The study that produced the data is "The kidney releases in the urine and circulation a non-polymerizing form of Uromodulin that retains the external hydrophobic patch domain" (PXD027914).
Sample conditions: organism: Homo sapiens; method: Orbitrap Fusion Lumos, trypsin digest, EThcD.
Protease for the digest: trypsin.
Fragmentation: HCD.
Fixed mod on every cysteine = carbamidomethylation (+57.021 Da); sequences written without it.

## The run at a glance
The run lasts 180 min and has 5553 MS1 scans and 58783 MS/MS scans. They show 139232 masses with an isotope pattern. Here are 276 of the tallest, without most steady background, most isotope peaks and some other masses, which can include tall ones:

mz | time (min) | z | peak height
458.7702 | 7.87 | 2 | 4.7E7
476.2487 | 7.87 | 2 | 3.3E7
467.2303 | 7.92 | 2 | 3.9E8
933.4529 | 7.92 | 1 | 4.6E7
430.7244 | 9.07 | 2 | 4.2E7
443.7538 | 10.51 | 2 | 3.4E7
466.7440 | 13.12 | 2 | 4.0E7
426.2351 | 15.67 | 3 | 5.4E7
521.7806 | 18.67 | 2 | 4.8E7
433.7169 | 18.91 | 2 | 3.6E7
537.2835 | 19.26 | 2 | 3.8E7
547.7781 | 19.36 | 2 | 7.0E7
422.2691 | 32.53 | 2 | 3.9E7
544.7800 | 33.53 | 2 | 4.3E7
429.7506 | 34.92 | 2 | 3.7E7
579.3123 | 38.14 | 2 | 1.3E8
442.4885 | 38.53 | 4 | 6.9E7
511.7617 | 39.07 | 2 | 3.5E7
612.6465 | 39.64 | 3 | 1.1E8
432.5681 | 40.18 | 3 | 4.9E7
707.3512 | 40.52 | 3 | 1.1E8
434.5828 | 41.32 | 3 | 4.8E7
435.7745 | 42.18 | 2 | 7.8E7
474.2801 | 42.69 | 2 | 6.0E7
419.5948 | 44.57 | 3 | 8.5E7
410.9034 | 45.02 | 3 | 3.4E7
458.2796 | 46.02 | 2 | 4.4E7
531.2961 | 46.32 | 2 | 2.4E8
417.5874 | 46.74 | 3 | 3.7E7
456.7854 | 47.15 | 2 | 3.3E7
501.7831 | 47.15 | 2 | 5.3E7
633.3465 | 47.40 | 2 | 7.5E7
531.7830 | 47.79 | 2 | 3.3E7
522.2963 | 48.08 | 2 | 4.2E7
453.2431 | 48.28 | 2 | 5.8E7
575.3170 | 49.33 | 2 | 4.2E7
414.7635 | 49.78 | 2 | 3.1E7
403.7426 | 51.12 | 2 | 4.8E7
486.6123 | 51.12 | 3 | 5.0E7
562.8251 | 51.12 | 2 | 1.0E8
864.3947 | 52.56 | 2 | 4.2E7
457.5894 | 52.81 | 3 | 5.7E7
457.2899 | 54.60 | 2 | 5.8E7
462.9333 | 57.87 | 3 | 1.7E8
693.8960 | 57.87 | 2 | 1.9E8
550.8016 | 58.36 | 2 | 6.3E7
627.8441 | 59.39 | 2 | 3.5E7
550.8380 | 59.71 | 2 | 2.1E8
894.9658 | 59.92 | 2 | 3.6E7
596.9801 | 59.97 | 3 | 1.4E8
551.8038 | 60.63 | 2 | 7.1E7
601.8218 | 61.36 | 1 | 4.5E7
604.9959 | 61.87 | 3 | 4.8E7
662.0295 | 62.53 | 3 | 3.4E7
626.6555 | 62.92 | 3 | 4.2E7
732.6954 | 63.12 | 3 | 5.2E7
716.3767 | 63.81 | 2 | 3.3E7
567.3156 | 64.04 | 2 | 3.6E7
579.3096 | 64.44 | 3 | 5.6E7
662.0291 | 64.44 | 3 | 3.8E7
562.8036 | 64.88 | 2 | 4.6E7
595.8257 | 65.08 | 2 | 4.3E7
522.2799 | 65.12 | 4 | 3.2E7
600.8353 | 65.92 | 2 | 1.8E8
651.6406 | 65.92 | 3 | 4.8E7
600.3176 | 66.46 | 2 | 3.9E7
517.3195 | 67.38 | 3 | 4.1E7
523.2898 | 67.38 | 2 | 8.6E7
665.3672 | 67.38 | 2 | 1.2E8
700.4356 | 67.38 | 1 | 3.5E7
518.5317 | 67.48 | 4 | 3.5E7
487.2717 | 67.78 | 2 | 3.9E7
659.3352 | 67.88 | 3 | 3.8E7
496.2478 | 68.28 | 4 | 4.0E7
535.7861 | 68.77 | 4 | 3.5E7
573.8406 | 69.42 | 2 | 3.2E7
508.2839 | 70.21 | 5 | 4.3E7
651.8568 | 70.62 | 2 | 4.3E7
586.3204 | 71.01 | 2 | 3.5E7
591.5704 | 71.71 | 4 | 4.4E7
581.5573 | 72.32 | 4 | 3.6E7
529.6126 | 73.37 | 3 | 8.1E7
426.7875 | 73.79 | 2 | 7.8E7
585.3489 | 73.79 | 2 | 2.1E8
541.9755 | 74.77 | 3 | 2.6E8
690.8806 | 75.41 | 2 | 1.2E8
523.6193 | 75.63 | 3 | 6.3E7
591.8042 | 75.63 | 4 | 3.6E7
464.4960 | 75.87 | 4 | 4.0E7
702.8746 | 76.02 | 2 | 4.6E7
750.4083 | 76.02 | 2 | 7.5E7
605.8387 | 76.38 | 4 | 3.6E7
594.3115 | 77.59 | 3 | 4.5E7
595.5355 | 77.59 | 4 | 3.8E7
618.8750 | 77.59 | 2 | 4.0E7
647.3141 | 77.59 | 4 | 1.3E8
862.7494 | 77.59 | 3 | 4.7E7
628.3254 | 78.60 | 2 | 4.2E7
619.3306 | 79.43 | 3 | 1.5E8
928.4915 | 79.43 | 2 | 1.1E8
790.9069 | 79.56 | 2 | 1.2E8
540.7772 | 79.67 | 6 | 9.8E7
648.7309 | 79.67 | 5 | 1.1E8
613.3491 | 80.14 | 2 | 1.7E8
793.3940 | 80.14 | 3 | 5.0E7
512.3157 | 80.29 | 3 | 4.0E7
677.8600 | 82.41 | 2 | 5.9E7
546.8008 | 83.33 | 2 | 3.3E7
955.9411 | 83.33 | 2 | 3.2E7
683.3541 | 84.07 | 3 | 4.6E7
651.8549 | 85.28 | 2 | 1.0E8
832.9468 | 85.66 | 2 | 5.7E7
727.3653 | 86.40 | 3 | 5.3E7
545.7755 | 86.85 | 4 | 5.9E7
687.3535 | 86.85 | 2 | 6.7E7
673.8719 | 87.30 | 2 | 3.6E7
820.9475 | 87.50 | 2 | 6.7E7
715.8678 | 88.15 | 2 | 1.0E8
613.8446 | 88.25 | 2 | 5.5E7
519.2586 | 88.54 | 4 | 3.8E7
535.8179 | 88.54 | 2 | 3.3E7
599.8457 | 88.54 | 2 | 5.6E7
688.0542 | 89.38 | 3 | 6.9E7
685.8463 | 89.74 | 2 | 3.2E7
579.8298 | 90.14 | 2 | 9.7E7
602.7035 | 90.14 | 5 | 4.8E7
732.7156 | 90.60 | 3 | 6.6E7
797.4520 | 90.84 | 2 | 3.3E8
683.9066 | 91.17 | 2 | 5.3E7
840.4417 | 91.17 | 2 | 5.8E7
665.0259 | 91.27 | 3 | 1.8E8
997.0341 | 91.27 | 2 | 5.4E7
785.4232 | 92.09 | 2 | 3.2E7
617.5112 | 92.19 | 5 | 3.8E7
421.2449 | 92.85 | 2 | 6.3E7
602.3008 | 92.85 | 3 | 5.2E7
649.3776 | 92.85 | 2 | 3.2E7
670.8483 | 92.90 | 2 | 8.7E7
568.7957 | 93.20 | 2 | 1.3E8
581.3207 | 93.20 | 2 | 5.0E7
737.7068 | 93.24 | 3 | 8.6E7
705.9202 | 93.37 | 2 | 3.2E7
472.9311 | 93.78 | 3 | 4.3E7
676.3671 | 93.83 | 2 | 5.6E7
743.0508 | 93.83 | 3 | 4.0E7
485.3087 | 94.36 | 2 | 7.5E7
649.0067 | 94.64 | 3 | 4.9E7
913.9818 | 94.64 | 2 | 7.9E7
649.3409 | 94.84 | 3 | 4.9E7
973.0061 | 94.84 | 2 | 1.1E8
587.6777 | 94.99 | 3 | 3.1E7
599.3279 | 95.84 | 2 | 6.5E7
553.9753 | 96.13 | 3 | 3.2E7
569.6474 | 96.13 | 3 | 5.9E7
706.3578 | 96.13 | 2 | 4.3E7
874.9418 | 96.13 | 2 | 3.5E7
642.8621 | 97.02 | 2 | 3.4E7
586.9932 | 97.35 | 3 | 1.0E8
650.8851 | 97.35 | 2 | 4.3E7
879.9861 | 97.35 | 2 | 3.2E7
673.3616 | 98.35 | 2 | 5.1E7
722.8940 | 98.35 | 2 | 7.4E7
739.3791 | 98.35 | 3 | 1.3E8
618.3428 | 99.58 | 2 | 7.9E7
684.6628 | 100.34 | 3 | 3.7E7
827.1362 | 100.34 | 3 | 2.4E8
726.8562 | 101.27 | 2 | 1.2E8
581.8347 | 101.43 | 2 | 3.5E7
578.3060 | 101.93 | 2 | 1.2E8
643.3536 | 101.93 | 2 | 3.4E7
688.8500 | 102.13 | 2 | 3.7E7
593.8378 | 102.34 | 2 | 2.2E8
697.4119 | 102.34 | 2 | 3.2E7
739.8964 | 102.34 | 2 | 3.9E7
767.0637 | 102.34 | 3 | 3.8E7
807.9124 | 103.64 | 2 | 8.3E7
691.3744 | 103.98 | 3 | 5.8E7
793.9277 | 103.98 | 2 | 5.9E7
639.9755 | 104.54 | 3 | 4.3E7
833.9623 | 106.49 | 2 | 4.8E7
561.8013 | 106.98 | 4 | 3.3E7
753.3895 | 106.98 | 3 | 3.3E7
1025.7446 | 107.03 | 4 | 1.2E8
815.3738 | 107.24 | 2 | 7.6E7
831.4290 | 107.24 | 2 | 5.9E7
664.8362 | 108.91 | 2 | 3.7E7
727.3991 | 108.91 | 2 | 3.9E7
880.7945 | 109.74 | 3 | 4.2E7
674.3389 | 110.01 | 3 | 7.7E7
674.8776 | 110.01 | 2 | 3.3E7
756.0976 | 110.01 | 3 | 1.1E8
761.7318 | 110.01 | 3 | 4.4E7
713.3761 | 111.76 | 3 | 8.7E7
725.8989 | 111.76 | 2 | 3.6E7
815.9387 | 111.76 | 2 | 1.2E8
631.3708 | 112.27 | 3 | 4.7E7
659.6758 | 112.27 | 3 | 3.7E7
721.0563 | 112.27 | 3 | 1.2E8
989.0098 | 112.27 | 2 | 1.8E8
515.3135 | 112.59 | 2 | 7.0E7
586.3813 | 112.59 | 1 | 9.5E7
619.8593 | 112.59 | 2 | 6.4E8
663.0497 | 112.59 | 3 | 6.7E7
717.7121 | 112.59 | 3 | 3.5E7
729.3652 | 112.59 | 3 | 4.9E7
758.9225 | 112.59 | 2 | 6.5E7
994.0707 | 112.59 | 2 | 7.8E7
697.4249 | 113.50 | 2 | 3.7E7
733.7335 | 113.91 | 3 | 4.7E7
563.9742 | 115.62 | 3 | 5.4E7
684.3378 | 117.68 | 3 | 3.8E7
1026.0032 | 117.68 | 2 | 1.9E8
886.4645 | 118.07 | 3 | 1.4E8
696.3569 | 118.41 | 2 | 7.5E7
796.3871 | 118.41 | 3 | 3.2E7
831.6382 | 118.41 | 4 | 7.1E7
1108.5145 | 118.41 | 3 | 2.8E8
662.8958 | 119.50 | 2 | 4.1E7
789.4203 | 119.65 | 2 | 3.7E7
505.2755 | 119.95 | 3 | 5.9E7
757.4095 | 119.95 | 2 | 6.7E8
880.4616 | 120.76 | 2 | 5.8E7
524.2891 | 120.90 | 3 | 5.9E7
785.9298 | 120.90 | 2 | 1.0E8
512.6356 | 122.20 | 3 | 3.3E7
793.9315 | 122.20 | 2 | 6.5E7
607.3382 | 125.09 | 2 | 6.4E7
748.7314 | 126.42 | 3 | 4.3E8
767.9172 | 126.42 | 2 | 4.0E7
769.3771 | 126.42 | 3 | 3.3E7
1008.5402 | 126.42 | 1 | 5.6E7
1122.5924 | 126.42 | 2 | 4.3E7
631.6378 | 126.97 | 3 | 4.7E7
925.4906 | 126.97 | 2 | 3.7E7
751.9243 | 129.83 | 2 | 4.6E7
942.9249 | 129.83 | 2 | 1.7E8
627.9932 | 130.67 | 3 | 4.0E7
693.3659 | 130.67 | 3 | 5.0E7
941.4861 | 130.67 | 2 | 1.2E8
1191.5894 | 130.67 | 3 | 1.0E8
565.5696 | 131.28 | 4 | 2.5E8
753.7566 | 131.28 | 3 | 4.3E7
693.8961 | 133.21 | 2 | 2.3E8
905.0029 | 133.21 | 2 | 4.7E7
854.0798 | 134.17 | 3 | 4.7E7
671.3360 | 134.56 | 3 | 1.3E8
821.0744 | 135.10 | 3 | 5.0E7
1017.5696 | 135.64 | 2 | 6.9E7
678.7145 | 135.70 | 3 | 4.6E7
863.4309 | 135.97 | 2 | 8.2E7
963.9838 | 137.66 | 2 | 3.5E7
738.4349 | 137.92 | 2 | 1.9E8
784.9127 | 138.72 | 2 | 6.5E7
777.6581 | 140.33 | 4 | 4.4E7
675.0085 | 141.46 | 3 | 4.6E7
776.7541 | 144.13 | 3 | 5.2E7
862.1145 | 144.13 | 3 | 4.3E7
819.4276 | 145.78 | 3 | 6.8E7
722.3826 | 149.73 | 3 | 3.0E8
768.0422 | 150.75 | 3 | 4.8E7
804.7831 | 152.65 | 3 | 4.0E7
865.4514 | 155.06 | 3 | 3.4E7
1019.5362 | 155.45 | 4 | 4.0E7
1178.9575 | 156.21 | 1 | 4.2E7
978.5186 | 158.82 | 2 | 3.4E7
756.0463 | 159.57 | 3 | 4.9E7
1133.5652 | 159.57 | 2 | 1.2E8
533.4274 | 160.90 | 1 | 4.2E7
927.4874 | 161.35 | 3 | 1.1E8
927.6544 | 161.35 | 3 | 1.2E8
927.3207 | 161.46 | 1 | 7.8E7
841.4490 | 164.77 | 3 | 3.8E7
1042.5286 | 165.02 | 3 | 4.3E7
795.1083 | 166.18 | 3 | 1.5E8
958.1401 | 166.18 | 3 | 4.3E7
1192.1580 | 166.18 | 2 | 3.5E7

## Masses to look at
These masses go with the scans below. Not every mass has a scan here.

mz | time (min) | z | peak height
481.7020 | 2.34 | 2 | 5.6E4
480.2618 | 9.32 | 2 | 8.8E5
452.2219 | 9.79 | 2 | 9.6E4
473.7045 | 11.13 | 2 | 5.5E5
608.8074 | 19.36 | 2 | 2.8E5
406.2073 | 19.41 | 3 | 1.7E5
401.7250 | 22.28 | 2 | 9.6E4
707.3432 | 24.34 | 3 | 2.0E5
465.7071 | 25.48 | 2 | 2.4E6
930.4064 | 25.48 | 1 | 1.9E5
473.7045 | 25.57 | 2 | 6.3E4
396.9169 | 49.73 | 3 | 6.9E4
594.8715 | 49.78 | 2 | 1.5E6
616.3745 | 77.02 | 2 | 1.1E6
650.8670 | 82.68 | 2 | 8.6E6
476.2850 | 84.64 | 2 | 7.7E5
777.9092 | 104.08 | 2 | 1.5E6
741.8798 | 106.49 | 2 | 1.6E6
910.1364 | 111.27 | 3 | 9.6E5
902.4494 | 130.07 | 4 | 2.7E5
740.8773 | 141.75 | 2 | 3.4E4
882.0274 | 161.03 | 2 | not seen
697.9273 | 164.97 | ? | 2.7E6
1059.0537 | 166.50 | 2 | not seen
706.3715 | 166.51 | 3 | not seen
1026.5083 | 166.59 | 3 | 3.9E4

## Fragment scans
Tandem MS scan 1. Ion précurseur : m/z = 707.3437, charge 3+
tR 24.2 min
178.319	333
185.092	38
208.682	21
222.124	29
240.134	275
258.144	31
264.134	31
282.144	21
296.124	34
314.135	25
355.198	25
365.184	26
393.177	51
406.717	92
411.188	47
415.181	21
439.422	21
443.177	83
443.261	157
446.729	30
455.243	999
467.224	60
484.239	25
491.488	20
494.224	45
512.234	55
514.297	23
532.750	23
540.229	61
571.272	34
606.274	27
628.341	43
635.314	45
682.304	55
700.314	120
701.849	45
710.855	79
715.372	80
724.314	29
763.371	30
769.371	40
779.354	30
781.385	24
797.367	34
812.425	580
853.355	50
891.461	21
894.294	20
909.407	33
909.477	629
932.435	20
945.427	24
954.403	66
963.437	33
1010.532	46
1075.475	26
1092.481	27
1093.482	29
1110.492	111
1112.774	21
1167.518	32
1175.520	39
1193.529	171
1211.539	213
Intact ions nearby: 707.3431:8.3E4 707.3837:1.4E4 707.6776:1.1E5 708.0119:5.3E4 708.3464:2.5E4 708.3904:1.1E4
Ion assignments: 443.261 is y(4), 514.297 is y(5), 628.341 is y(6), 715.372 is y(7), 812.425 is y(8), 406.717 is y(8) 2+, 909.477 is y(9), 455.243 is y(9) 2+, 1010.532 is y(10), 710.855 is y(14) 2+, 258.144 is b(2), 355.198 is b(3), 571.272 is b(5), 700.314 is b(6), 797.367 is b(7), 1110.492 is b(10), 1211.539 is b(11), 606.274 is b(11) 2+, 891.461 is y(9)-H2O, 446.729 is y(9)-NH3 2+, 701.849 is y(14)-H2O 2+, 240.134 is b(2)-H2O, 682.304 is b(6)-H2O, 779.354 is b(7)-H2O, 963.437 is b(9)-H2O, 1092.481 is b(10)-H2O, 1193.529 is b(11)-H2O, 769.371 is a(7), 185.092 is internal-PS, 264.134 is internal-PPS-H2O, 282.144 is internal-PPS, 296.124 is internal-PSE-H2O, 314.135 is internal-PSE, 411.188 is internal-EPPS, 415.181 is internal-PSET, 443.177 is internal-PSEE, 467.224 is internal-PPSNA, 512.234 is internal-PPSET, 540.229 is internal-PSEEP, 1093.482 is b(10)-H2O isotope
Best hit: EKPSEEPPSETPPSNAPAQK [0.99]

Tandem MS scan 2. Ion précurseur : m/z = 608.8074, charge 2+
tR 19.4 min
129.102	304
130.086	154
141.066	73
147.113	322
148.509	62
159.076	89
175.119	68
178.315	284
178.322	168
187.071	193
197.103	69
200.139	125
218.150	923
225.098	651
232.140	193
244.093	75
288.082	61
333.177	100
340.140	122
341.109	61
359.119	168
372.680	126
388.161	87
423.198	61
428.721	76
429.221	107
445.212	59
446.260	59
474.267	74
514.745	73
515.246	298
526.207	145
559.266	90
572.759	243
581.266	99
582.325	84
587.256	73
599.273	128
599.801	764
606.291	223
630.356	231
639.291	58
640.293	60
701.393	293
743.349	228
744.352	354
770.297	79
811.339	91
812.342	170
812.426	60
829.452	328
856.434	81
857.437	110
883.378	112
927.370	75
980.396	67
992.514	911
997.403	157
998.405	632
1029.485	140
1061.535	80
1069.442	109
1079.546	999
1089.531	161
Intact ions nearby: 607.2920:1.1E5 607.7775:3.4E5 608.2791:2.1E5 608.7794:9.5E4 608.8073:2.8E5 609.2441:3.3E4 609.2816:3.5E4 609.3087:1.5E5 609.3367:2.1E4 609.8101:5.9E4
Ion assignments: 175.119 is y(1), 232.140 is y(2), 474.267 is y(4), 630.356 is y(6), 701.393 is y(7), 829.452 is y(8), 992.514 is y(9), 1079.546 is y(10), 225.098 is b(2), 388.161 is b(3), 587.256 is b(5), 743.349 is b(7), 856.434 is b(8), 428.721 is b(8) 2+, 812.426 is y(8)-NH3, 1061.535 is y(10)-H2O, 197.103 is a(2), 599.801 is precursor-H2O 2+
Best hit: HSYQAGVLEGR [0.99]
Probably mixed in: ADGDLHCLDAK (2+, m/z 607.78): 147.113 is y(1), 187.071 is b(2), 218.150 is y(2), 244.093 is b(3), 333.177 is y(3), 359.119 is b(4), 446.260 is y(4), 606.291 is y(5), 997.403 is b(9)

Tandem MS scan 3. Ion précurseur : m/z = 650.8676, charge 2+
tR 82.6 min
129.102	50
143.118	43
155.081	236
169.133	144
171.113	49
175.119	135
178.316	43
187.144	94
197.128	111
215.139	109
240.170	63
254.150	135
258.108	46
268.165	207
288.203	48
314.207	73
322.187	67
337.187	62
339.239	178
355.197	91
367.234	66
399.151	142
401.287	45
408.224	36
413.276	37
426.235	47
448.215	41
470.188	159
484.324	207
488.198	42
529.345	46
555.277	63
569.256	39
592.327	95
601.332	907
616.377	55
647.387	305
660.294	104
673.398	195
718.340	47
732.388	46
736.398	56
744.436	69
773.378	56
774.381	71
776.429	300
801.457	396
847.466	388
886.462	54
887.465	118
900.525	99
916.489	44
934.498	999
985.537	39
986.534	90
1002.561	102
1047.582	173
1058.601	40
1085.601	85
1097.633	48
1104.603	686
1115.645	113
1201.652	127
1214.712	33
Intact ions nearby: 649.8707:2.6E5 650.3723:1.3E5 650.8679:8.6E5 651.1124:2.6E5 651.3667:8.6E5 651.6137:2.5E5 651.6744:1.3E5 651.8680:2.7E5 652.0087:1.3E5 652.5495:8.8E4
Ion assignments: 175.119 is y(1), 288.203 is y(2), 484.324 is y(4), 647.387 is y(5), 776.429 is y(6), 847.466 is y(7), 934.498 is y(8), 1047.582 is y(9), 1104.603 is y(10), 1201.652 is y(11), 601.332 is y(11) 2+, 197.128 is b(2), 254.150 is b(3), 367.234 is b(4), 916.489 is y(8)-H2O, 592.327 is y(11)-H2O 2+, 169.133 is a(2), 339.239 is a(4), 143.118 is internal-GL-CO, 155.081 is internal-PG, 171.113 is internal-GL, 268.165 is internal-PGL, 355.197 is internal-PGLS, 426.235 is internal-PGLSA, 555.277 is internal-PGLSAE
Best hit: VPGLSAEYPVIR [0.99]
Probably mixed in: ETADAVPVKKPTTYSIVGAGSQILR (4+, m/z 651.11): 401.287 is y(3), 488.198 is b(5), 529.345 is y(4), 616.377 is y(5), 673.398 is y(6), 744.436 is y(7), 801.457 is y(8), 900.525 is y(9)

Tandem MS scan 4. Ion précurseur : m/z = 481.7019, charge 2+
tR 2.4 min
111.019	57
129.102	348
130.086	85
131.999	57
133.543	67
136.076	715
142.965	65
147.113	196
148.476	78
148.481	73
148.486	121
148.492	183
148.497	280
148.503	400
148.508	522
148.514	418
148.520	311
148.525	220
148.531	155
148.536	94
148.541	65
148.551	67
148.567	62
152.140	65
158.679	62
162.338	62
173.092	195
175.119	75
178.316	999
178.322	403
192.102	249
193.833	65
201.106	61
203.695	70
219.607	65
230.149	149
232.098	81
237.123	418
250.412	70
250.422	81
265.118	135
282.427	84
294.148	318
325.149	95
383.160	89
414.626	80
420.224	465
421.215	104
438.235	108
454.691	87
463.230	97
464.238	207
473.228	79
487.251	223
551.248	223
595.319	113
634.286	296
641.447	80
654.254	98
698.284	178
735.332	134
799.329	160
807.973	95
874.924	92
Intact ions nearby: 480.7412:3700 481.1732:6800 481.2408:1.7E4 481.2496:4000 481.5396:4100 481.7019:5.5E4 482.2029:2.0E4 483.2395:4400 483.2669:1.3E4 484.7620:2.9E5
Ion assignments: 147.113 is y(1), 294.148 is y(2), 551.248 is y(5), 698.284 is y(6), 799.329 is y(7), 265.118 is b(2), 129.102 is y(1)-H2O, 130.086 is y(1)-NH3, 230.149 is y(2)-CH4SO, 232.098 is y(4)-NH3 2+, 487.251 is y(5)-CH4SO, 634.286 is y(6)-CH4SO, 735.332 is y(7)-CH4SO, 237.123 is a(2), 136.076 is imm. Y
Best hit: YTM[Oxidation]AADM[Oxidation]K [0.99]

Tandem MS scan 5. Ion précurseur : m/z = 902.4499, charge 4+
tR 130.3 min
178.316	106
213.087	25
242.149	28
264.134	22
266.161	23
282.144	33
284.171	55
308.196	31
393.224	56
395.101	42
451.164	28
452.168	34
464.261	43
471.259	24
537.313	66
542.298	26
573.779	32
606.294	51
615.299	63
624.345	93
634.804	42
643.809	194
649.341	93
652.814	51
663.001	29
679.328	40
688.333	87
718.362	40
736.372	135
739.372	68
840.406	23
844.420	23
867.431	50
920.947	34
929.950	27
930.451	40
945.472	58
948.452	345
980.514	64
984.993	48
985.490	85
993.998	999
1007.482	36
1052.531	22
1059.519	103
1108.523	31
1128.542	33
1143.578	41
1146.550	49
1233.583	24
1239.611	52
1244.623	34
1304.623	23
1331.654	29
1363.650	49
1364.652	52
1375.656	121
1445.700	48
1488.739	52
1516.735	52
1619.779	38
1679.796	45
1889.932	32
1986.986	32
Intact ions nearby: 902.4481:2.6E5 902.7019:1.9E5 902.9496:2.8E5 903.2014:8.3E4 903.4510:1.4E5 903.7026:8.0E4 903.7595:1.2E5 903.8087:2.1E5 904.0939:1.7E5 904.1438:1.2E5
Ion assignments: 284.171 is y(2), 537.313 is y(5), 624.345 is y(6), 739.372 is y(7), 867.431 is y(8), 980.514 is y(9), 1143.578 is y(10), 1244.623 is y(11), 1331.654 is y(12), 1445.700 is y(13), 1516.735 is y(14), 1679.796 is y(15), 840.406 is y(15) 2+, 1889.932 is y(17), 945.472 is y(17) 2+, 1986.986 is y(18), 993.998 is y(18) 2+, 663.001 is y(18) 3+, 1059.519 is y(19) 2+, 948.452 is b(9), 1146.550 is b(11), 573.779 is b(11) 2+, 1304.623 is b(13), 652.814 is b(13) 2+, 1375.656 is b(14), 688.333 is b(14) 2+, 1488.739 is b(15), 1619.779 is b(16), 266.161 is y(2)-H2O, 984.993 is y(18)-H2O 2+, 985.490 is y(18)-NH3 2+, 1128.542 is b(11)-H2O, 615.299 is b(12)-H2O 2+, 643.809 is b(13)-H2O 2+, 679.328 is b(14)-H2O 2+, 213.087 is internal-PD, 242.149 is internal-LQ, 308.196 is internal-PPI, 471.259 is internal-PPIY, 542.298 is internal-PPIYA
Best hit: VIHAGQ[Deamidated]EPDPTTGALMPPIYANSTYLQDSPGVHK at M+1 [0.90]

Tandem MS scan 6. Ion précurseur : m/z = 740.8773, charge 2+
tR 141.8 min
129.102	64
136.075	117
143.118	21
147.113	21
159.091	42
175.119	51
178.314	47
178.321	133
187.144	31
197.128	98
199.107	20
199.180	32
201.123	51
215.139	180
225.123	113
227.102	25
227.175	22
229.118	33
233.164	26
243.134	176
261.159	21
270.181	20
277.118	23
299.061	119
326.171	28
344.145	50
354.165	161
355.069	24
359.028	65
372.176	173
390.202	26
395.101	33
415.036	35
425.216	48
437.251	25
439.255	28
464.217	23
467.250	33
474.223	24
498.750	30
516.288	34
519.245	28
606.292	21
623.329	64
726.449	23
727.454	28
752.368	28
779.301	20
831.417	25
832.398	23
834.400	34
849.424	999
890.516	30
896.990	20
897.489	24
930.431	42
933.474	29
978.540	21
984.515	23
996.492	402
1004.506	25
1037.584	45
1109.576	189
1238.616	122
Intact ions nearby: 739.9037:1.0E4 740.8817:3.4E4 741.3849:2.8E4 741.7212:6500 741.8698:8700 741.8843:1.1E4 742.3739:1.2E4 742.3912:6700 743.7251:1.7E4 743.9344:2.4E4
Ion assignments: 175.119 is y(1), 437.251 is y(3), 623.329 is y(4), 752.368 is y(5), 849.424 is y(6), 425.216 is y(6) 2+, 996.492 is y(7), 498.750 is y(7) 2+, 1109.576 is y(8), 1238.616 is y(9), 243.134 is b(2), 372.176 is b(3), 831.417 is y(6)-H2O, 832.398 is y(6)-NH3, 225.123 is b(2)-H2O, 354.165 is b(3)-H2O, 467.250 is b(4)-H2O, 215.139 is a(2), 199.107 is internal-PE-CO, 227.102 is internal-PE, 233.164 is internal-LF-CO, 261.159 is internal-LF, 390.202 is internal-ELF, 136.075 is imm. Y, 159.091 is imm. W
Best hit: ELELFPEWYVR [0.99]

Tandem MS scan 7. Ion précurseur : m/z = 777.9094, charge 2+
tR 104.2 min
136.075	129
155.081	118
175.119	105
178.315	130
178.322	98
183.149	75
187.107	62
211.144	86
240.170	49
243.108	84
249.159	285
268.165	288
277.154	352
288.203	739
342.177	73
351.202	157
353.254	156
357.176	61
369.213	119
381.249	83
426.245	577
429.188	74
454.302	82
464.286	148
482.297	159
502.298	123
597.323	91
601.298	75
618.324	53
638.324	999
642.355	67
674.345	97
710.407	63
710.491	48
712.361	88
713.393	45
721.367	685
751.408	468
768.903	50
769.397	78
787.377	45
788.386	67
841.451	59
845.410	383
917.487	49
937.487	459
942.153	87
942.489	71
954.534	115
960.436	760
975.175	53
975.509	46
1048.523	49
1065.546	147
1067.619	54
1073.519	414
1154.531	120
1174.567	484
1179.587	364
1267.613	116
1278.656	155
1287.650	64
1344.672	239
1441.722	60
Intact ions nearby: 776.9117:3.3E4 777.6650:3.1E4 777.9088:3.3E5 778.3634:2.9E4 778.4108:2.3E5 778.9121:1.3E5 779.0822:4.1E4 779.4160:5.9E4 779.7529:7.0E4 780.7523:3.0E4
Ion assignments: 175.119 is y(1), 288.203 is y(2), 502.298 is y(4), 674.345 is y(6), 960.436 is y(9), 1073.519 is y(10), 1174.567 is y(11), 1287.650 is y(12), 1344.672 is y(13), 1441.722 is y(14), 721.367 is y(14) 2+, 211.144 is b(2), 268.165 is b(3), 381.249 is b(4), 482.297 is b(5), 1267.613 is b(13), 712.361 is y(14)-H2O 2+, 464.286 is b(5)-H2O, 183.149 is a(2), 240.170 is a(3), 353.254 is a(4), 454.302 is a(5), 768.903 is precursor-H2O 2+, 769.397 is precursor-NH3 2+, 155.081 is internal-PG, 369.213 is internal-PGLT
Best hit: IPGLTLNGDGDVDLR [0.99]

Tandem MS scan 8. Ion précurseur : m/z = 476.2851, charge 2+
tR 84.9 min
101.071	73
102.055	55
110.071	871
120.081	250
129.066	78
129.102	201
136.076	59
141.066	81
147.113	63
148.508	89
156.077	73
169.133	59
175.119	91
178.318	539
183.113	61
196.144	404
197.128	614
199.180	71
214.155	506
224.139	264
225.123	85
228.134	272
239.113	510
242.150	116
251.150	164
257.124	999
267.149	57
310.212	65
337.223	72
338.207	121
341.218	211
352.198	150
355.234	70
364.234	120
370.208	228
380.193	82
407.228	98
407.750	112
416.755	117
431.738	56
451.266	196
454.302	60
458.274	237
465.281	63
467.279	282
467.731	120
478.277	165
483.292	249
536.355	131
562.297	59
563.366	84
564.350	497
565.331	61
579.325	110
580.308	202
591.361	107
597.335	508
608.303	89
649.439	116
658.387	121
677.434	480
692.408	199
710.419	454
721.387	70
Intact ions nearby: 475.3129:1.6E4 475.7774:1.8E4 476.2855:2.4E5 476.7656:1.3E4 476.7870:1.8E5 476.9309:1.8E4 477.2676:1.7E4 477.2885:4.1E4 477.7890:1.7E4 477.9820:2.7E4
Ion assignments: -
Best hit: unidentified

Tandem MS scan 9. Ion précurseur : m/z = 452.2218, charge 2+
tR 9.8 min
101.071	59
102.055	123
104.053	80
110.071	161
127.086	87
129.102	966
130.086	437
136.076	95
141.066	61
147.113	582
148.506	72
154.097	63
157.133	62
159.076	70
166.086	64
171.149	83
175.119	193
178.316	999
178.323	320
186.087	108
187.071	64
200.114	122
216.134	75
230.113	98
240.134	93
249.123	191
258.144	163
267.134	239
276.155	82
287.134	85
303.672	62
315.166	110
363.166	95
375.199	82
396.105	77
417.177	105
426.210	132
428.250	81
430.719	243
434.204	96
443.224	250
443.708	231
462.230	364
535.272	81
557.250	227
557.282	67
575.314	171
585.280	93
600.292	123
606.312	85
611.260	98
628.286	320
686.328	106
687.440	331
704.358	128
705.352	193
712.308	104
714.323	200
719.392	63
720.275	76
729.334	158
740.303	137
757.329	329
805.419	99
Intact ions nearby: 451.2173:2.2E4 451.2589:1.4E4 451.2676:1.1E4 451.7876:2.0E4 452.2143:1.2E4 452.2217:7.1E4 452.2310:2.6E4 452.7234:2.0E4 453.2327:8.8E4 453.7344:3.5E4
Ion assignments: 147.113 is y(1), 276.155 is y(2), 200.114 is b(1), 426.210 is b(3), 557.250 is b(4), 628.286 is b(5), 757.329 is b(6), 129.102 is y(1)-H2O, 130.086 is y(1)-NH3, 258.144 is y(2)-H2O, 611.260 is b(5)-NH3, 740.303 is b(6)-NH3, 600.292 is a(5), 729.334 is a(6), 443.708 is precursor-NH3 2+, 102.055 is imm. E, 104.053 is imm. M
Best hit: [Carbamyl]-RPEMAEK [0.85]

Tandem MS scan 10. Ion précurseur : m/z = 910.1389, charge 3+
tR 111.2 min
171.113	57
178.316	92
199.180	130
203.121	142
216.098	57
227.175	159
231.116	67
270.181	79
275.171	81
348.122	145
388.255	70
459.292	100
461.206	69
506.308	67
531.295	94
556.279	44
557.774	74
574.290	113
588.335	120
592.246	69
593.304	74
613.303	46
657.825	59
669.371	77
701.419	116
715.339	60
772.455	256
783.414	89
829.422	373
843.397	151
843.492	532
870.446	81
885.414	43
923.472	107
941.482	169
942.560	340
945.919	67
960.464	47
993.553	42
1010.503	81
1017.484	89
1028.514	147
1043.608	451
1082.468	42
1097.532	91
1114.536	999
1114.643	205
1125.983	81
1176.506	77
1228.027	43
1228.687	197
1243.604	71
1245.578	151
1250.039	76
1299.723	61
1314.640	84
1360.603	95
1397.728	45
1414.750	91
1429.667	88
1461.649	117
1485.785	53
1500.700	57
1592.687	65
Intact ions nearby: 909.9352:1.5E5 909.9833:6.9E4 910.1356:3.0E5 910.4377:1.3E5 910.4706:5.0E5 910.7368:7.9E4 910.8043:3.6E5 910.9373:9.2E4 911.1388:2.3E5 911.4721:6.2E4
Ion assignments: 275.171 is y(3), 388.255 is y(4), 459.292 is y(5), 588.335 is y(6), 701.419 is y(7), 772.455 is y(8), 843.492 is y(9), 942.560 is y(10), 1043.608 is y(11), 1114.643 is y(12), 1228.687 is y(13), 1299.723 is y(14), 1414.750 is y(15), 1485.785 is y(16), 171.113 is b(2), 270.181 is b(3), 506.308 is b(5), 669.371 is b(6), 783.414 is b(7), 870.446 is b(8), 941.482 is b(9), 1028.514 is b(10), 1243.604 is b(12), 1314.640 is b(13), 657.825 is b(13) 2+, 1429.667 is b(14), 715.339 is b(14) 2+, 1500.700 is b(15), 843.397 is b(17) 2+, 1397.728 is y(15)-NH3, 923.472 is b(9)-H2O, 1010.503 is b(10)-H2O, 1097.532 is b(11)-H2O, 613.303 is b(12)-H2O 2+, 885.414 is b(18)-NH3 2+, 216.098 is internal-SQ
Best hit: AVVVHYNSASSQADANATVAAIEALGAK [0.99]
Probably mixed in: LIMTDMPGMPNSPMGVK (2+, m/z 909.94): 227.175 is b(2), 531.295 is y(5), 574.290 is b(5), 829.422 is y(8), 960.464 is y(9), 1017.484 is y(10), 1114.536 is y(11), 1245.578 is y(12), 1360.603 is y(13), 1461.649 is y(14), 1592.687 is y(15)

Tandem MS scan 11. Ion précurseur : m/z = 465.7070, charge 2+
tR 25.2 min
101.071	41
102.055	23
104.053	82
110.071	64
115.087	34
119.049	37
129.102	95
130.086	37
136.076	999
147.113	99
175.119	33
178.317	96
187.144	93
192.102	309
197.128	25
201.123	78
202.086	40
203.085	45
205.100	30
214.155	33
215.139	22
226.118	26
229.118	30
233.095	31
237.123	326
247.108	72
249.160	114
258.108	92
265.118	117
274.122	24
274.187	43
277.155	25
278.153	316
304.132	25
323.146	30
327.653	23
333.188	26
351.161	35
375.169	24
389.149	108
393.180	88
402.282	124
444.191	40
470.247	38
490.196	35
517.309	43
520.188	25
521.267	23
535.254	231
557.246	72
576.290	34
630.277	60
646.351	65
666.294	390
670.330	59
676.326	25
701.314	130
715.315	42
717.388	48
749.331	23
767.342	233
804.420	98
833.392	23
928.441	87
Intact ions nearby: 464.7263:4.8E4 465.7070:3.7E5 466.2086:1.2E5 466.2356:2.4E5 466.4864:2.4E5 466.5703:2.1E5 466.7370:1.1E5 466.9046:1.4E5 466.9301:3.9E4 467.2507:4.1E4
Relative to scan 4, the neutral mass is about 31.99 Da lighter. Recurring here: scan 4's b(2) and y(1). Shifted by that mass: that scan's y(6) to 666.294, y(7) to 767.342.
Ion assignments: 147.113 is y(1), 278.153 is y(2), 393.180 is y(3), 535.254 is y(5), 666.294 is y(6), 767.342 is y(7), 265.118 is b(2), 129.102 is y(1)-H2O, 130.086 is y(1)-NH3, 375.169 is y(3)-H2O, 749.331 is y(7)-H2O, 247.108 is b(2)-H2O, 237.123 is a(2), 203.085 is internal-MA, 205.100 is internal-TM-CO, 233.095 is internal-TM, 258.108 is internal-AAD, 274.122 is internal-MAA, 304.132 is internal-TMA, 389.149 is internal-MAAD, 104.053 is imm. M, 136.076 is imm. Y
Best hit: YTMAADMK [0.99]
Probably mixed in: YLYAHGGAPQSAEDVRK (4+, m/z 466.24): 277.155 is b(2), 402.282 is y(3), 517.309 is y(4), 646.351 is y(5), 717.388 is y(6), 804.420 is y(7), 833.392 is b(8)

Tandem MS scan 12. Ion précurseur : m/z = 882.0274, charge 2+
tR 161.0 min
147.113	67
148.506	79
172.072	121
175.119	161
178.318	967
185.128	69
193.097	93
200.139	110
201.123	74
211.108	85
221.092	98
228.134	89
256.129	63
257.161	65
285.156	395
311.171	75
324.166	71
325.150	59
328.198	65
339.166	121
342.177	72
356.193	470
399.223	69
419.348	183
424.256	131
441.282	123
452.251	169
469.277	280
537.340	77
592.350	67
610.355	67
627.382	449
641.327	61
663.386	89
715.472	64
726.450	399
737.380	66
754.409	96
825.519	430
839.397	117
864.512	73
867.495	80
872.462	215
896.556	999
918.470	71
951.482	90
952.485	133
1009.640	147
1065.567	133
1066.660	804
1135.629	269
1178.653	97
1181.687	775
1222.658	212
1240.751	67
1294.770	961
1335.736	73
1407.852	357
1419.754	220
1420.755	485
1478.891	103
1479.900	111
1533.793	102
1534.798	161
Ion assignments: 175.119 is y(1), 627.382 is y(5), 726.450 is y(6), 825.519 is y(7), 896.556 is y(8), 1009.640 is y(9), 1066.660 is y(10), 1181.687 is y(11), 1294.770 is y(12), 1407.852 is y(13), 1478.891 is y(14), 172.072 is b(2), 285.156 is b(3), 356.193 is b(4), 469.277 is b(5), 754.409 is b(8), 867.495 is b(9), 610.355 is y(5)-NH3, 339.166 is b(4)-NH3, 452.251 is b(5)-NH3, 737.380 is b(8)-NH3, 257.161 is a(3), 328.198 is a(4), 441.282 is a(5), 185.128 is internal-IA, 200.139 is internal-NI-CO, 228.134 is internal-NI, 399.223 is internal-ILDG, 1479.900 is y(14) isotope
Best hit: GNIAILDGIAVVPILER [0.99]

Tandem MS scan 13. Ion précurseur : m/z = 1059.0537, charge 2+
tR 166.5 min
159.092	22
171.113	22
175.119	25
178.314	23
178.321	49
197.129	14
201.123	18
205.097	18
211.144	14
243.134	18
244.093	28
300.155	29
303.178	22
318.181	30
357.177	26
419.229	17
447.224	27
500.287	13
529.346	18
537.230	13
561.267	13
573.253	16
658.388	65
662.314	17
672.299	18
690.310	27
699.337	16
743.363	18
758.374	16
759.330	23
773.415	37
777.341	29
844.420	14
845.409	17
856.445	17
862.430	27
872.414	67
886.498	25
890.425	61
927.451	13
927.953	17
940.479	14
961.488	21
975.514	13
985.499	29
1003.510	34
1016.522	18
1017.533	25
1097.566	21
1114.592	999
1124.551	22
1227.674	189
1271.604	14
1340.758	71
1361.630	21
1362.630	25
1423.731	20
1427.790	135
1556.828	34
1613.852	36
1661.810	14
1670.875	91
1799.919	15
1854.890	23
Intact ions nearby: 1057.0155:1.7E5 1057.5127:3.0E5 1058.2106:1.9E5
Ion assignments: 175.119 is y(1), 303.178 is y(2), 529.346 is y(4), 658.388 is y(5), 773.415 is y(6), 886.498 is y(7), 1017.533 is y(8), 1114.592 is y(9), 1227.674 is y(10), 1340.758 is y(11), 1427.790 is y(12), 1556.828 is y(13), 1613.852 is y(14), 1670.875 is y(15), 1799.919 is y(16), 205.097 is b(2), 318.181 is b(3), 447.224 is b(4), 561.267 is b(6), 690.310 is b(7), 777.341 is b(8), 890.425 is b(9), 1003.510 is b(10), 1097.566 is y(9)-NH3, 672.299 is b(7)-H2O, 759.330 is b(8)-H2O, 872.414 is b(9)-H2O, 419.229 is a(4), 662.314 is a(7), 862.430 is a(9), 975.514 is a(10), 171.113 is internal-GL, 201.123 is internal-SL, 211.144 is internal-IP, 243.134 is internal-LE, 244.093 is internal-EGG, 300.155 is internal-GLE, 357.177 is internal-GLEG, 699.337 is internal-PMLDEL
Best hit: FGLEGGESLIPMLDELIQR [0.99]

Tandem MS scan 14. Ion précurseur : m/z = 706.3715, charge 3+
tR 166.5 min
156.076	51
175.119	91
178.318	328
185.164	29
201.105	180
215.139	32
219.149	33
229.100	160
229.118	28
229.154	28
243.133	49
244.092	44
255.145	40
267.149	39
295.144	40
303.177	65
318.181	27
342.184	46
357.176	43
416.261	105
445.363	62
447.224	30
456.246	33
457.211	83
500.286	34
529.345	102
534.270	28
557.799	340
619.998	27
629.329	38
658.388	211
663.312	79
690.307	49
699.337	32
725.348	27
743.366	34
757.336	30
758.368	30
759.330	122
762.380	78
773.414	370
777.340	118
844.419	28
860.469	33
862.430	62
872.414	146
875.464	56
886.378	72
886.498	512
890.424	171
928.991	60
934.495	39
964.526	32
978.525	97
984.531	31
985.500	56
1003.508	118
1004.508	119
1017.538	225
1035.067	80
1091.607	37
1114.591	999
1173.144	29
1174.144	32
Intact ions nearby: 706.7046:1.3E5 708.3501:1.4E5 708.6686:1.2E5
Same neutral mass as scan 13, at another charge and at about the same time. Shared peaks include that scan's y(1), y(2), y(4), y(5), y(6), y(7), y(8) and y(9).
Ion assignments: 175.119 is y(1), 303.177 is y(2), 416.261 is y(3), 529.345 is y(4), 658.388 is y(5), 773.414 is y(6), 886.498 is y(7), 1017.538 is y(8), 1114.591 is y(9), 557.799 is y(9) 2+, 318.181 is b(3), 447.224 is b(4), 690.307 is b(7), 777.340 is b(8), 890.424 is b(9), 1003.508 is b(10), 759.330 is b(8)-H2O, 872.414 is b(9)-H2O, 862.430 is a(9), 201.105 is internal-PM-CO, 215.139 is internal-LE-CO, 229.100 is internal-PM, 229.118 is internal-LD, 243.133 is internal-LE, 244.092 is internal-EGG, 342.184 is internal-IPM, 357.176 is internal-GLEG, 457.211 is internal-PMLD, 699.337 is internal-PMLDEL, 1004.508 is b(10) isotope
Best hit: FGLEGGESLIPMLDELIQR [0.99]

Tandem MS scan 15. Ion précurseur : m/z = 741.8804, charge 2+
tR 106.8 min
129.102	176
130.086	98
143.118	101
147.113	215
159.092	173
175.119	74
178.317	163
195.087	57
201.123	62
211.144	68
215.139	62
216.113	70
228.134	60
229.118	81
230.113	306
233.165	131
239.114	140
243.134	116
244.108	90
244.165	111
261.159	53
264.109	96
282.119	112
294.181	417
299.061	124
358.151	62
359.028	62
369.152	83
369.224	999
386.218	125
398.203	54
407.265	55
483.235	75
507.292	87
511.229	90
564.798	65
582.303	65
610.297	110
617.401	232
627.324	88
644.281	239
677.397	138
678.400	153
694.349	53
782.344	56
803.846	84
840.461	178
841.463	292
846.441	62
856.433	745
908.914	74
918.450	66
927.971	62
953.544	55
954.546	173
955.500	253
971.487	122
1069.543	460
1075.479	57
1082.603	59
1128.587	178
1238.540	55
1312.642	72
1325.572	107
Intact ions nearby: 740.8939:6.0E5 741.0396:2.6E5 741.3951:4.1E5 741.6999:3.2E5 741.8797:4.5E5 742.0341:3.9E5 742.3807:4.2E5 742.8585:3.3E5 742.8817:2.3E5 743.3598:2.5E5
Ion assignments: 175.119 is y(1), 369.224 is y(3), 644.281 is y(5), 856.433 is y(7), 955.500 is y(8), 1069.543 is y(9), 1312.642 is y(11), 228.134 is b(3), 627.324 is b(6), 511.229 is b(5)-NH3, 610.297 is b(6)-NH3, 143.118 is a(2), 358.151 is internal-GWN, 159.092 is imm. W
Best hit: GLGWNVLVCDPPR [0.99]
Probably mixed in: LDGNQLYGINVFK (2+, m/z 740.90): 147.113 is y(1), 229.118 is b(2), 294.181 is y(2), 507.292 is y(4), 677.397 is y(6), 840.461 is y(7), 953.544 is y(8)

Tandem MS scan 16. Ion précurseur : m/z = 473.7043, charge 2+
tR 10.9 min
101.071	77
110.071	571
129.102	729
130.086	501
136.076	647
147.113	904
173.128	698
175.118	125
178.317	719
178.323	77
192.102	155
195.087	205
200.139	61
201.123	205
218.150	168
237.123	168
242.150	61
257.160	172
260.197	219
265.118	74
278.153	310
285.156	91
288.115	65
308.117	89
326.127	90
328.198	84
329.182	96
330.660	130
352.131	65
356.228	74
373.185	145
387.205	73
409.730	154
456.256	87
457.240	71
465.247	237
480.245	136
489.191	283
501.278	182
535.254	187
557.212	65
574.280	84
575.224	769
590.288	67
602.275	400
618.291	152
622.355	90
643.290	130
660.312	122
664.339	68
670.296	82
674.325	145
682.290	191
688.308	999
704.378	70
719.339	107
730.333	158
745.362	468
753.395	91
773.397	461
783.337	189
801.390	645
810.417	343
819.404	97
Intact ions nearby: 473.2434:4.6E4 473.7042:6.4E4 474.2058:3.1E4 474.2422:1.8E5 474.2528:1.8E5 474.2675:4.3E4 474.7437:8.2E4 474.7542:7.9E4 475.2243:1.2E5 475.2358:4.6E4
Relative to scan 4, this peptide measures about 16.00 Da lighter. Shared peaks include that scan's b(2) and y(1). Moved by the same mass: that scan's y(2) to 278.153, y(5) to 535.254, y(6) to 682.290, y(7) to 783.337.
Ion assignments: 147.113 is y(1), 278.153 is y(2), 535.254 is y(5), 682.290 is y(6), 783.337 is y(7), 265.118 is b(2), 129.102 is y(1)-H2O, 130.086 is y(1)-NH3, 618.291 is y(6)-CH4SO, 719.339 is y(7)-CH4SO, 237.123 is a(2), 136.076 is imm. Y
Best hit: YTM[Oxidation]AADMK [0.99]
Probably mixed in: HGMYLQAK (2+, m/z 474.24): 195.087 is b(2), 218.150 is y(2), 326.127 is b(3), 489.191 is b(4), 602.275 is b(5), 622.355 is y(5), 730.333 is b(6), 753.395 is y(6), 810.417 is y(7)

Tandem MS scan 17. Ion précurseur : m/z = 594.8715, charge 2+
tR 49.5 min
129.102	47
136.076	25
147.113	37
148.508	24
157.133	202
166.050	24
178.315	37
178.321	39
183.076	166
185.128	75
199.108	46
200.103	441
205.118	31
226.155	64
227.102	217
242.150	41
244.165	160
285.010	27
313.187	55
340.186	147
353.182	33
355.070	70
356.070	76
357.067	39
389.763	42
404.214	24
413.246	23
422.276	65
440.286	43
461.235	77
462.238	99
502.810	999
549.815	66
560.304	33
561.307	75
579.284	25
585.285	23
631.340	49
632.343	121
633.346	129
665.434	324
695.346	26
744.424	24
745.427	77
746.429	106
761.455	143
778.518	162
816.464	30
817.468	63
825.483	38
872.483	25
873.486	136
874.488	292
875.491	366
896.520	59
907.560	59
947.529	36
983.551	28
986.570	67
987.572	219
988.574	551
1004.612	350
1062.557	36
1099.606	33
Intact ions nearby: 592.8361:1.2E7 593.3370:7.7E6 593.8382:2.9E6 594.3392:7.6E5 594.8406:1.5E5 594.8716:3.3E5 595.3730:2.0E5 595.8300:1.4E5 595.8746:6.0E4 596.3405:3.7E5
Ion assignments: 147.113 is y(1), 244.165 is y(2), 440.286 is y(4), 665.434 is y(6), 778.518 is y(7), 389.763 is y(7) 2+, 907.560 is y(8), 1004.612 is y(9), 502.810 is y(9) 2+, 185.128 is b(2), 129.102 is y(1)-H2O, 226.155 is y(2)-H2O, 422.276 is y(4)-H2O, 157.133 is a(2), 340.186 is internal-IPE
Best hit: AIPELPKPVPK [0.99]

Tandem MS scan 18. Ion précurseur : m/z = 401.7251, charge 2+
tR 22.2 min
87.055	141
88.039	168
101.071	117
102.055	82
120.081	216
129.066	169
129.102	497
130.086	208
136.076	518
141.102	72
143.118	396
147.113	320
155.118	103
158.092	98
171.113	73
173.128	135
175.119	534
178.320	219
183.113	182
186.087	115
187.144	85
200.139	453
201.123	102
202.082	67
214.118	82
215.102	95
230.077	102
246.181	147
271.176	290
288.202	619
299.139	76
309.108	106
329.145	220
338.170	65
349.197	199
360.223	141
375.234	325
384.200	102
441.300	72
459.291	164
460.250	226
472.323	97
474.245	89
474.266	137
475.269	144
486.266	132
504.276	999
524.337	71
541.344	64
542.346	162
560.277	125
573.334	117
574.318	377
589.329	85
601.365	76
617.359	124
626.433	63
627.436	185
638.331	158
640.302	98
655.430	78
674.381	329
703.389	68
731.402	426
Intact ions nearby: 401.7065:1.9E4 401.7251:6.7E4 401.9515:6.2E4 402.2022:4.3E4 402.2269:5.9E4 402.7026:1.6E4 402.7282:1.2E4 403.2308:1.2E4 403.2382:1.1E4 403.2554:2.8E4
Ion assignments: 175.119 is y(1), 288.202 is y(2), 375.234 is y(3), 504.276 is y(4), 617.359 is y(5), 674.381 is y(6), 731.402 is y(7), 129.066 is b(2), 186.087 is b(3), 271.176 is y(2)-NH3, 486.266 is y(4)-H2O, 101.071 is a(2), 158.092 is a(3), 102.055 is imm. E
Best hit: AGGIESLR [0.99]

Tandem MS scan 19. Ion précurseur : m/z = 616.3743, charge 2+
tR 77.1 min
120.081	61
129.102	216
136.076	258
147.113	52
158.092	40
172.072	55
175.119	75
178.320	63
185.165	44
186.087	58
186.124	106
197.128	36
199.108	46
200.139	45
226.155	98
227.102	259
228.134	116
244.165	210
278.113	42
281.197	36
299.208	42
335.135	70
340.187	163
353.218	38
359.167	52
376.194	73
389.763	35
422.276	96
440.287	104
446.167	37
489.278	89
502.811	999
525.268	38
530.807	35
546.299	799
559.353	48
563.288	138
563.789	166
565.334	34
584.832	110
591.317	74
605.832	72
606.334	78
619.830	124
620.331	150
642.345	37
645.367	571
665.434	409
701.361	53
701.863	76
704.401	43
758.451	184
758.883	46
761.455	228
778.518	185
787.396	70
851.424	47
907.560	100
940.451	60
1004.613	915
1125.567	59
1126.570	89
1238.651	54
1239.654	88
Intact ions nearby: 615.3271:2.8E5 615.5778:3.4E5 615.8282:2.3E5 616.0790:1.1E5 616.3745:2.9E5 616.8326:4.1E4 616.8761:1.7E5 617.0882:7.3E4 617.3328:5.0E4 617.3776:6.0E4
Against scan 17, the neutral mass is about 43.01 Da heavier. Shared peaks include that scan's y(2), y(4), y(6), y(7), y(7) 2+, y(8), y(9) and y(9) 2+. Moved by the same mass: that scan's b(2) to 228.134.
Ion assignments: 147.113 is y(1), 244.165 is y(2), 440.287 is y(4), 665.434 is y(6), 778.518 is y(7), 389.763 is y(7) 2+, 907.560 is y(8), 1004.613 is y(9), 502.811 is y(9) 2+, 559.353 is y(10) 2+, 228.134 is b(2), 129.102 is y(1)-H2O, 226.155 is y(2)-H2O, 422.276 is y(4)-H2O, 200.139 is a(2), 340.187 is internal-IPE, 565.334 is internal-PELPK
Best hit: [Carbamyl]-AIPELPKPVPK [0.80]

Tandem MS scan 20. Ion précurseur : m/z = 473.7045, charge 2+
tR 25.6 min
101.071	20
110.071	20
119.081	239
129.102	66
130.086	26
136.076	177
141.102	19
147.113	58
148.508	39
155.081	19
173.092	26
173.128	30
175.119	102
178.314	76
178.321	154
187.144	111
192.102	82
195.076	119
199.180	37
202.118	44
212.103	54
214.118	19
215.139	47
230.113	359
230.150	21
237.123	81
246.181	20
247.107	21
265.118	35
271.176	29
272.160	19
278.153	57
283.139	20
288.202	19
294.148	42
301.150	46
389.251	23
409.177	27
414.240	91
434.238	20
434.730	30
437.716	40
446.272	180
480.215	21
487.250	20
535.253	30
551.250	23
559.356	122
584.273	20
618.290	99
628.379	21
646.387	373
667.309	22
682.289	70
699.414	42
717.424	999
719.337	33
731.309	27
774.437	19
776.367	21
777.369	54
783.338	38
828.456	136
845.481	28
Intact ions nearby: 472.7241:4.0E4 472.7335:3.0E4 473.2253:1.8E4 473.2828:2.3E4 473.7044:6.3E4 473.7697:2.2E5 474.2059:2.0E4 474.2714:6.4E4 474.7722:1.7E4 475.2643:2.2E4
Same precursor as scan 16, but 15 min later. A modification may sit on another residue here, which would move the fragments between the two sites. The peaks in common include that scan's b(2), y(1), y(6) and y(7).
Ion assignments: 147.113 is y(1), 294.148 is y(2), 409.177 is y(3), 480.215 is y(4), 551.250 is y(5), 682.289 is y(6), 783.338 is y(7), 265.118 is b(2), 129.102 is y(1)-H2O, 130.086 is y(1)-NH3, 230.150 is y(2)-CH4SO, 487.250 is y(5)-CH4SO, 618.290 is y(6)-CH4SO, 719.337 is y(7)-CH4SO, 247.107 is b(2)-H2O, 237.123 is a(2), 136.076 is imm. Y
Best hit: YTMAADM[Oxidation]K [0.90]

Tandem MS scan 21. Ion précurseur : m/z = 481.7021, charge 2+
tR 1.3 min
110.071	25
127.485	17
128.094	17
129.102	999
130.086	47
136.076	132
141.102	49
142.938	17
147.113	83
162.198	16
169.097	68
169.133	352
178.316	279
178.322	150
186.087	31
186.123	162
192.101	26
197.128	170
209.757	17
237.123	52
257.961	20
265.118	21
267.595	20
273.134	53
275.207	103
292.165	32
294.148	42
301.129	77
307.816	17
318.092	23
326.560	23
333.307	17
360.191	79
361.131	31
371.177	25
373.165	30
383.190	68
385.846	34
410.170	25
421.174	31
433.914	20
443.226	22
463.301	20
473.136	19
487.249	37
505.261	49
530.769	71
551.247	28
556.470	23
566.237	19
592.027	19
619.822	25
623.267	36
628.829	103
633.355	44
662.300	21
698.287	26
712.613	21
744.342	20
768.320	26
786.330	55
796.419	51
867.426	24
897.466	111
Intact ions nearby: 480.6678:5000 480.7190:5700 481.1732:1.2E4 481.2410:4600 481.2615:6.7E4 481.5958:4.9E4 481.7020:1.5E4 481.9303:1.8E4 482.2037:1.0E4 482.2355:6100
The same precursor as scan 4. Shared peaks include that scan's b(2), y(1), y(2), y(5) and y(6).
Ion assignments: 147.113 is y(1), 294.148 is y(2), 551.247 is y(5), 698.287 is y(6), 265.118 is b(2), 129.102 is y(1)-H2O, 130.086 is y(1)-NH3, 487.249 is y(5)-CH4SO, 237.123 is a(2), 136.076 is imm. Y
Best hit: YTM[Oxidation]AADM[Oxidation]K [0.90]
Probably mixed in: GKPVYTYKDDKK (3+, m/z 481.26): 186.123 is b(2), 275.207 is y(2), 505.261 is y(4), 633.355 is y(5), 796.419 is y(6), 897.466 is y(7)

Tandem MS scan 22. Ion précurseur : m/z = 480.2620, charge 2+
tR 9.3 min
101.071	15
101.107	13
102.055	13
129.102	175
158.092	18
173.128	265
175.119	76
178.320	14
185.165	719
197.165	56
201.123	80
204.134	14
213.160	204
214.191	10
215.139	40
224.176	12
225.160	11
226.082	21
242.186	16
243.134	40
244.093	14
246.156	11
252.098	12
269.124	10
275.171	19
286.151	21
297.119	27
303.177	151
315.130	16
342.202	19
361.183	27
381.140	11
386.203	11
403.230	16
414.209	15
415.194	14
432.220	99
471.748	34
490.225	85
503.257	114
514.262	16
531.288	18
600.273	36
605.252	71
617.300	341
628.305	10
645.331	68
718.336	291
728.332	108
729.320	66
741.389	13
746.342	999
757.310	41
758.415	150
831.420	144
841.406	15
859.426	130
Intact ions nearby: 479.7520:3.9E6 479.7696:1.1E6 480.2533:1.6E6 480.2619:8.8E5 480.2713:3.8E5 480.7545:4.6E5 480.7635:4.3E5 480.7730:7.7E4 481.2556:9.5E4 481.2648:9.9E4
Ion assignments: 175.119 is y(1), 361.183 is y(3), 490.225 is y(4), 605.252 is y(5), 718.336 is y(6), 831.420 is y(7), 242.186 is b(2), 158.092 is y(1)-NH3, 286.151 is y(2)-H2O, 224.176 is b(2)-H2O, 225.160 is b(2)-NH3, 101.107 is a(1), 214.191 is a(2), 471.748 is precursor-NH3 2+, 102.055 is imm. E
Best hit: KILDEGER [0.99]
Probably mixed in: VIENAEGAR (2+, m/z 479.75): 213.160 is b(2), 246.156 is y(2), 303.177 is y(3), 342.202 is b(3), 432.220 is y(4), 503.257 is y(5), 617.300 is y(6), 746.342 is y(7), 859.426 is y(8)

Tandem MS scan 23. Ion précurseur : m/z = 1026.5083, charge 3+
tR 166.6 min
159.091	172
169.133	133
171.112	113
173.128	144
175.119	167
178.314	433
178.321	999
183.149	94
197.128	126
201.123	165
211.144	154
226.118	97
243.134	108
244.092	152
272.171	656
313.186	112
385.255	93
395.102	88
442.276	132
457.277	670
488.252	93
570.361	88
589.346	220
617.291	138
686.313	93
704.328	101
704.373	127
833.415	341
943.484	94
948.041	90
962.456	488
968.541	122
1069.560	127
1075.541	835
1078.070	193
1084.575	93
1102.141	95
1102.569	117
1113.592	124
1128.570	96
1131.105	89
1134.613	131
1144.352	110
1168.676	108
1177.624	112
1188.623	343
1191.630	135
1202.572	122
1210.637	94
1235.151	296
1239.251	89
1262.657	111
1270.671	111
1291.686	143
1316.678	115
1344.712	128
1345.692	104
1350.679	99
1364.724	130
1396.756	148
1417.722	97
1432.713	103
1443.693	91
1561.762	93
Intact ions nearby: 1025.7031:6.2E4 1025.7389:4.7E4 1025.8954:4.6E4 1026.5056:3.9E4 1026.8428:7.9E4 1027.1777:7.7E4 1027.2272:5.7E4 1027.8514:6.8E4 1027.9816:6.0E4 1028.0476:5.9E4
Ion assignments: 175.119 is y(1), 272.171 is y(2), 385.255 is y(3), 442.276 is y(4), 589.346 is y(5), 704.373 is y(6), 833.415 is y(7), 962.456 is y(8), 1075.541 is y(9), 1188.623 is y(10), 1316.678 is y(12), 488.252 is b(5), 617.291 is b(6), 704.328 is b(7), 1084.575 is b(11), 1345.692 is b(13), 686.313 is b(7)-H2O, 244.092 is internal-DGA
Best hit: GSPVFESPLGLFNATEDGAILEEDFGIPR [0.99]

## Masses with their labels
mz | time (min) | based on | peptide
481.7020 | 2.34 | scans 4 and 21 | YTM[Oxidation]AADM[Oxidation]K
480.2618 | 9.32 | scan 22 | KILDEGER
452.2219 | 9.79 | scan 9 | [Carbamyl]-RPEMAEK
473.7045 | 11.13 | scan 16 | YTM[Oxidation]AADMK
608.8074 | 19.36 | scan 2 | HSYQAGVLEGR
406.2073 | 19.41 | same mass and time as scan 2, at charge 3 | HSYQAGVLEGR
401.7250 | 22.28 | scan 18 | AGGIESLR
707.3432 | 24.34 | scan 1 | EKPSEEPPSETPPSNAPAQK
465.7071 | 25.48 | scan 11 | YTMAADMK
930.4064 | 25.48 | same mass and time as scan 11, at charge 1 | YTMAADMK
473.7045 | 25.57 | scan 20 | YTMAADM[Oxidation]K
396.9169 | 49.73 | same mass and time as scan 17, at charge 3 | AIPELPKPVPK
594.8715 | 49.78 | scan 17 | AIPELPKPVPK
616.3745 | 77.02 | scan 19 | [Carbamyl]-AIPELPKPVPK (uncertain)
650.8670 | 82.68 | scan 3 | VPGLSAEYPVIR
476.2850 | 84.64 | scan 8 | not assigned
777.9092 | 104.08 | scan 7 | IPGLTLNGDGDVDLR
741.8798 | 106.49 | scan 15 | GLGWNVLVCDPPR
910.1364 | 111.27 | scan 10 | AVVVHYNSASSQADANATVAAIEALGAK
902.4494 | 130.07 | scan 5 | VIHAGQ[Deamidated]EPDPTTGALMPPIYANSTYLQDSPGVHK at M+1
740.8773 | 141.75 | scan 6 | ELELFPEWYVR
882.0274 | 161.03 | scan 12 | GNIAILDGIAVVPILER
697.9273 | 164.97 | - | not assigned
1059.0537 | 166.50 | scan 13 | FGLEGGESLIPMLDELIQR
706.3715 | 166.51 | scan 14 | FGLEGGESLIPMLDELIQR
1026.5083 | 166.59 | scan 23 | GSPVFESPLGLFNATEDGAILEEDFGIPR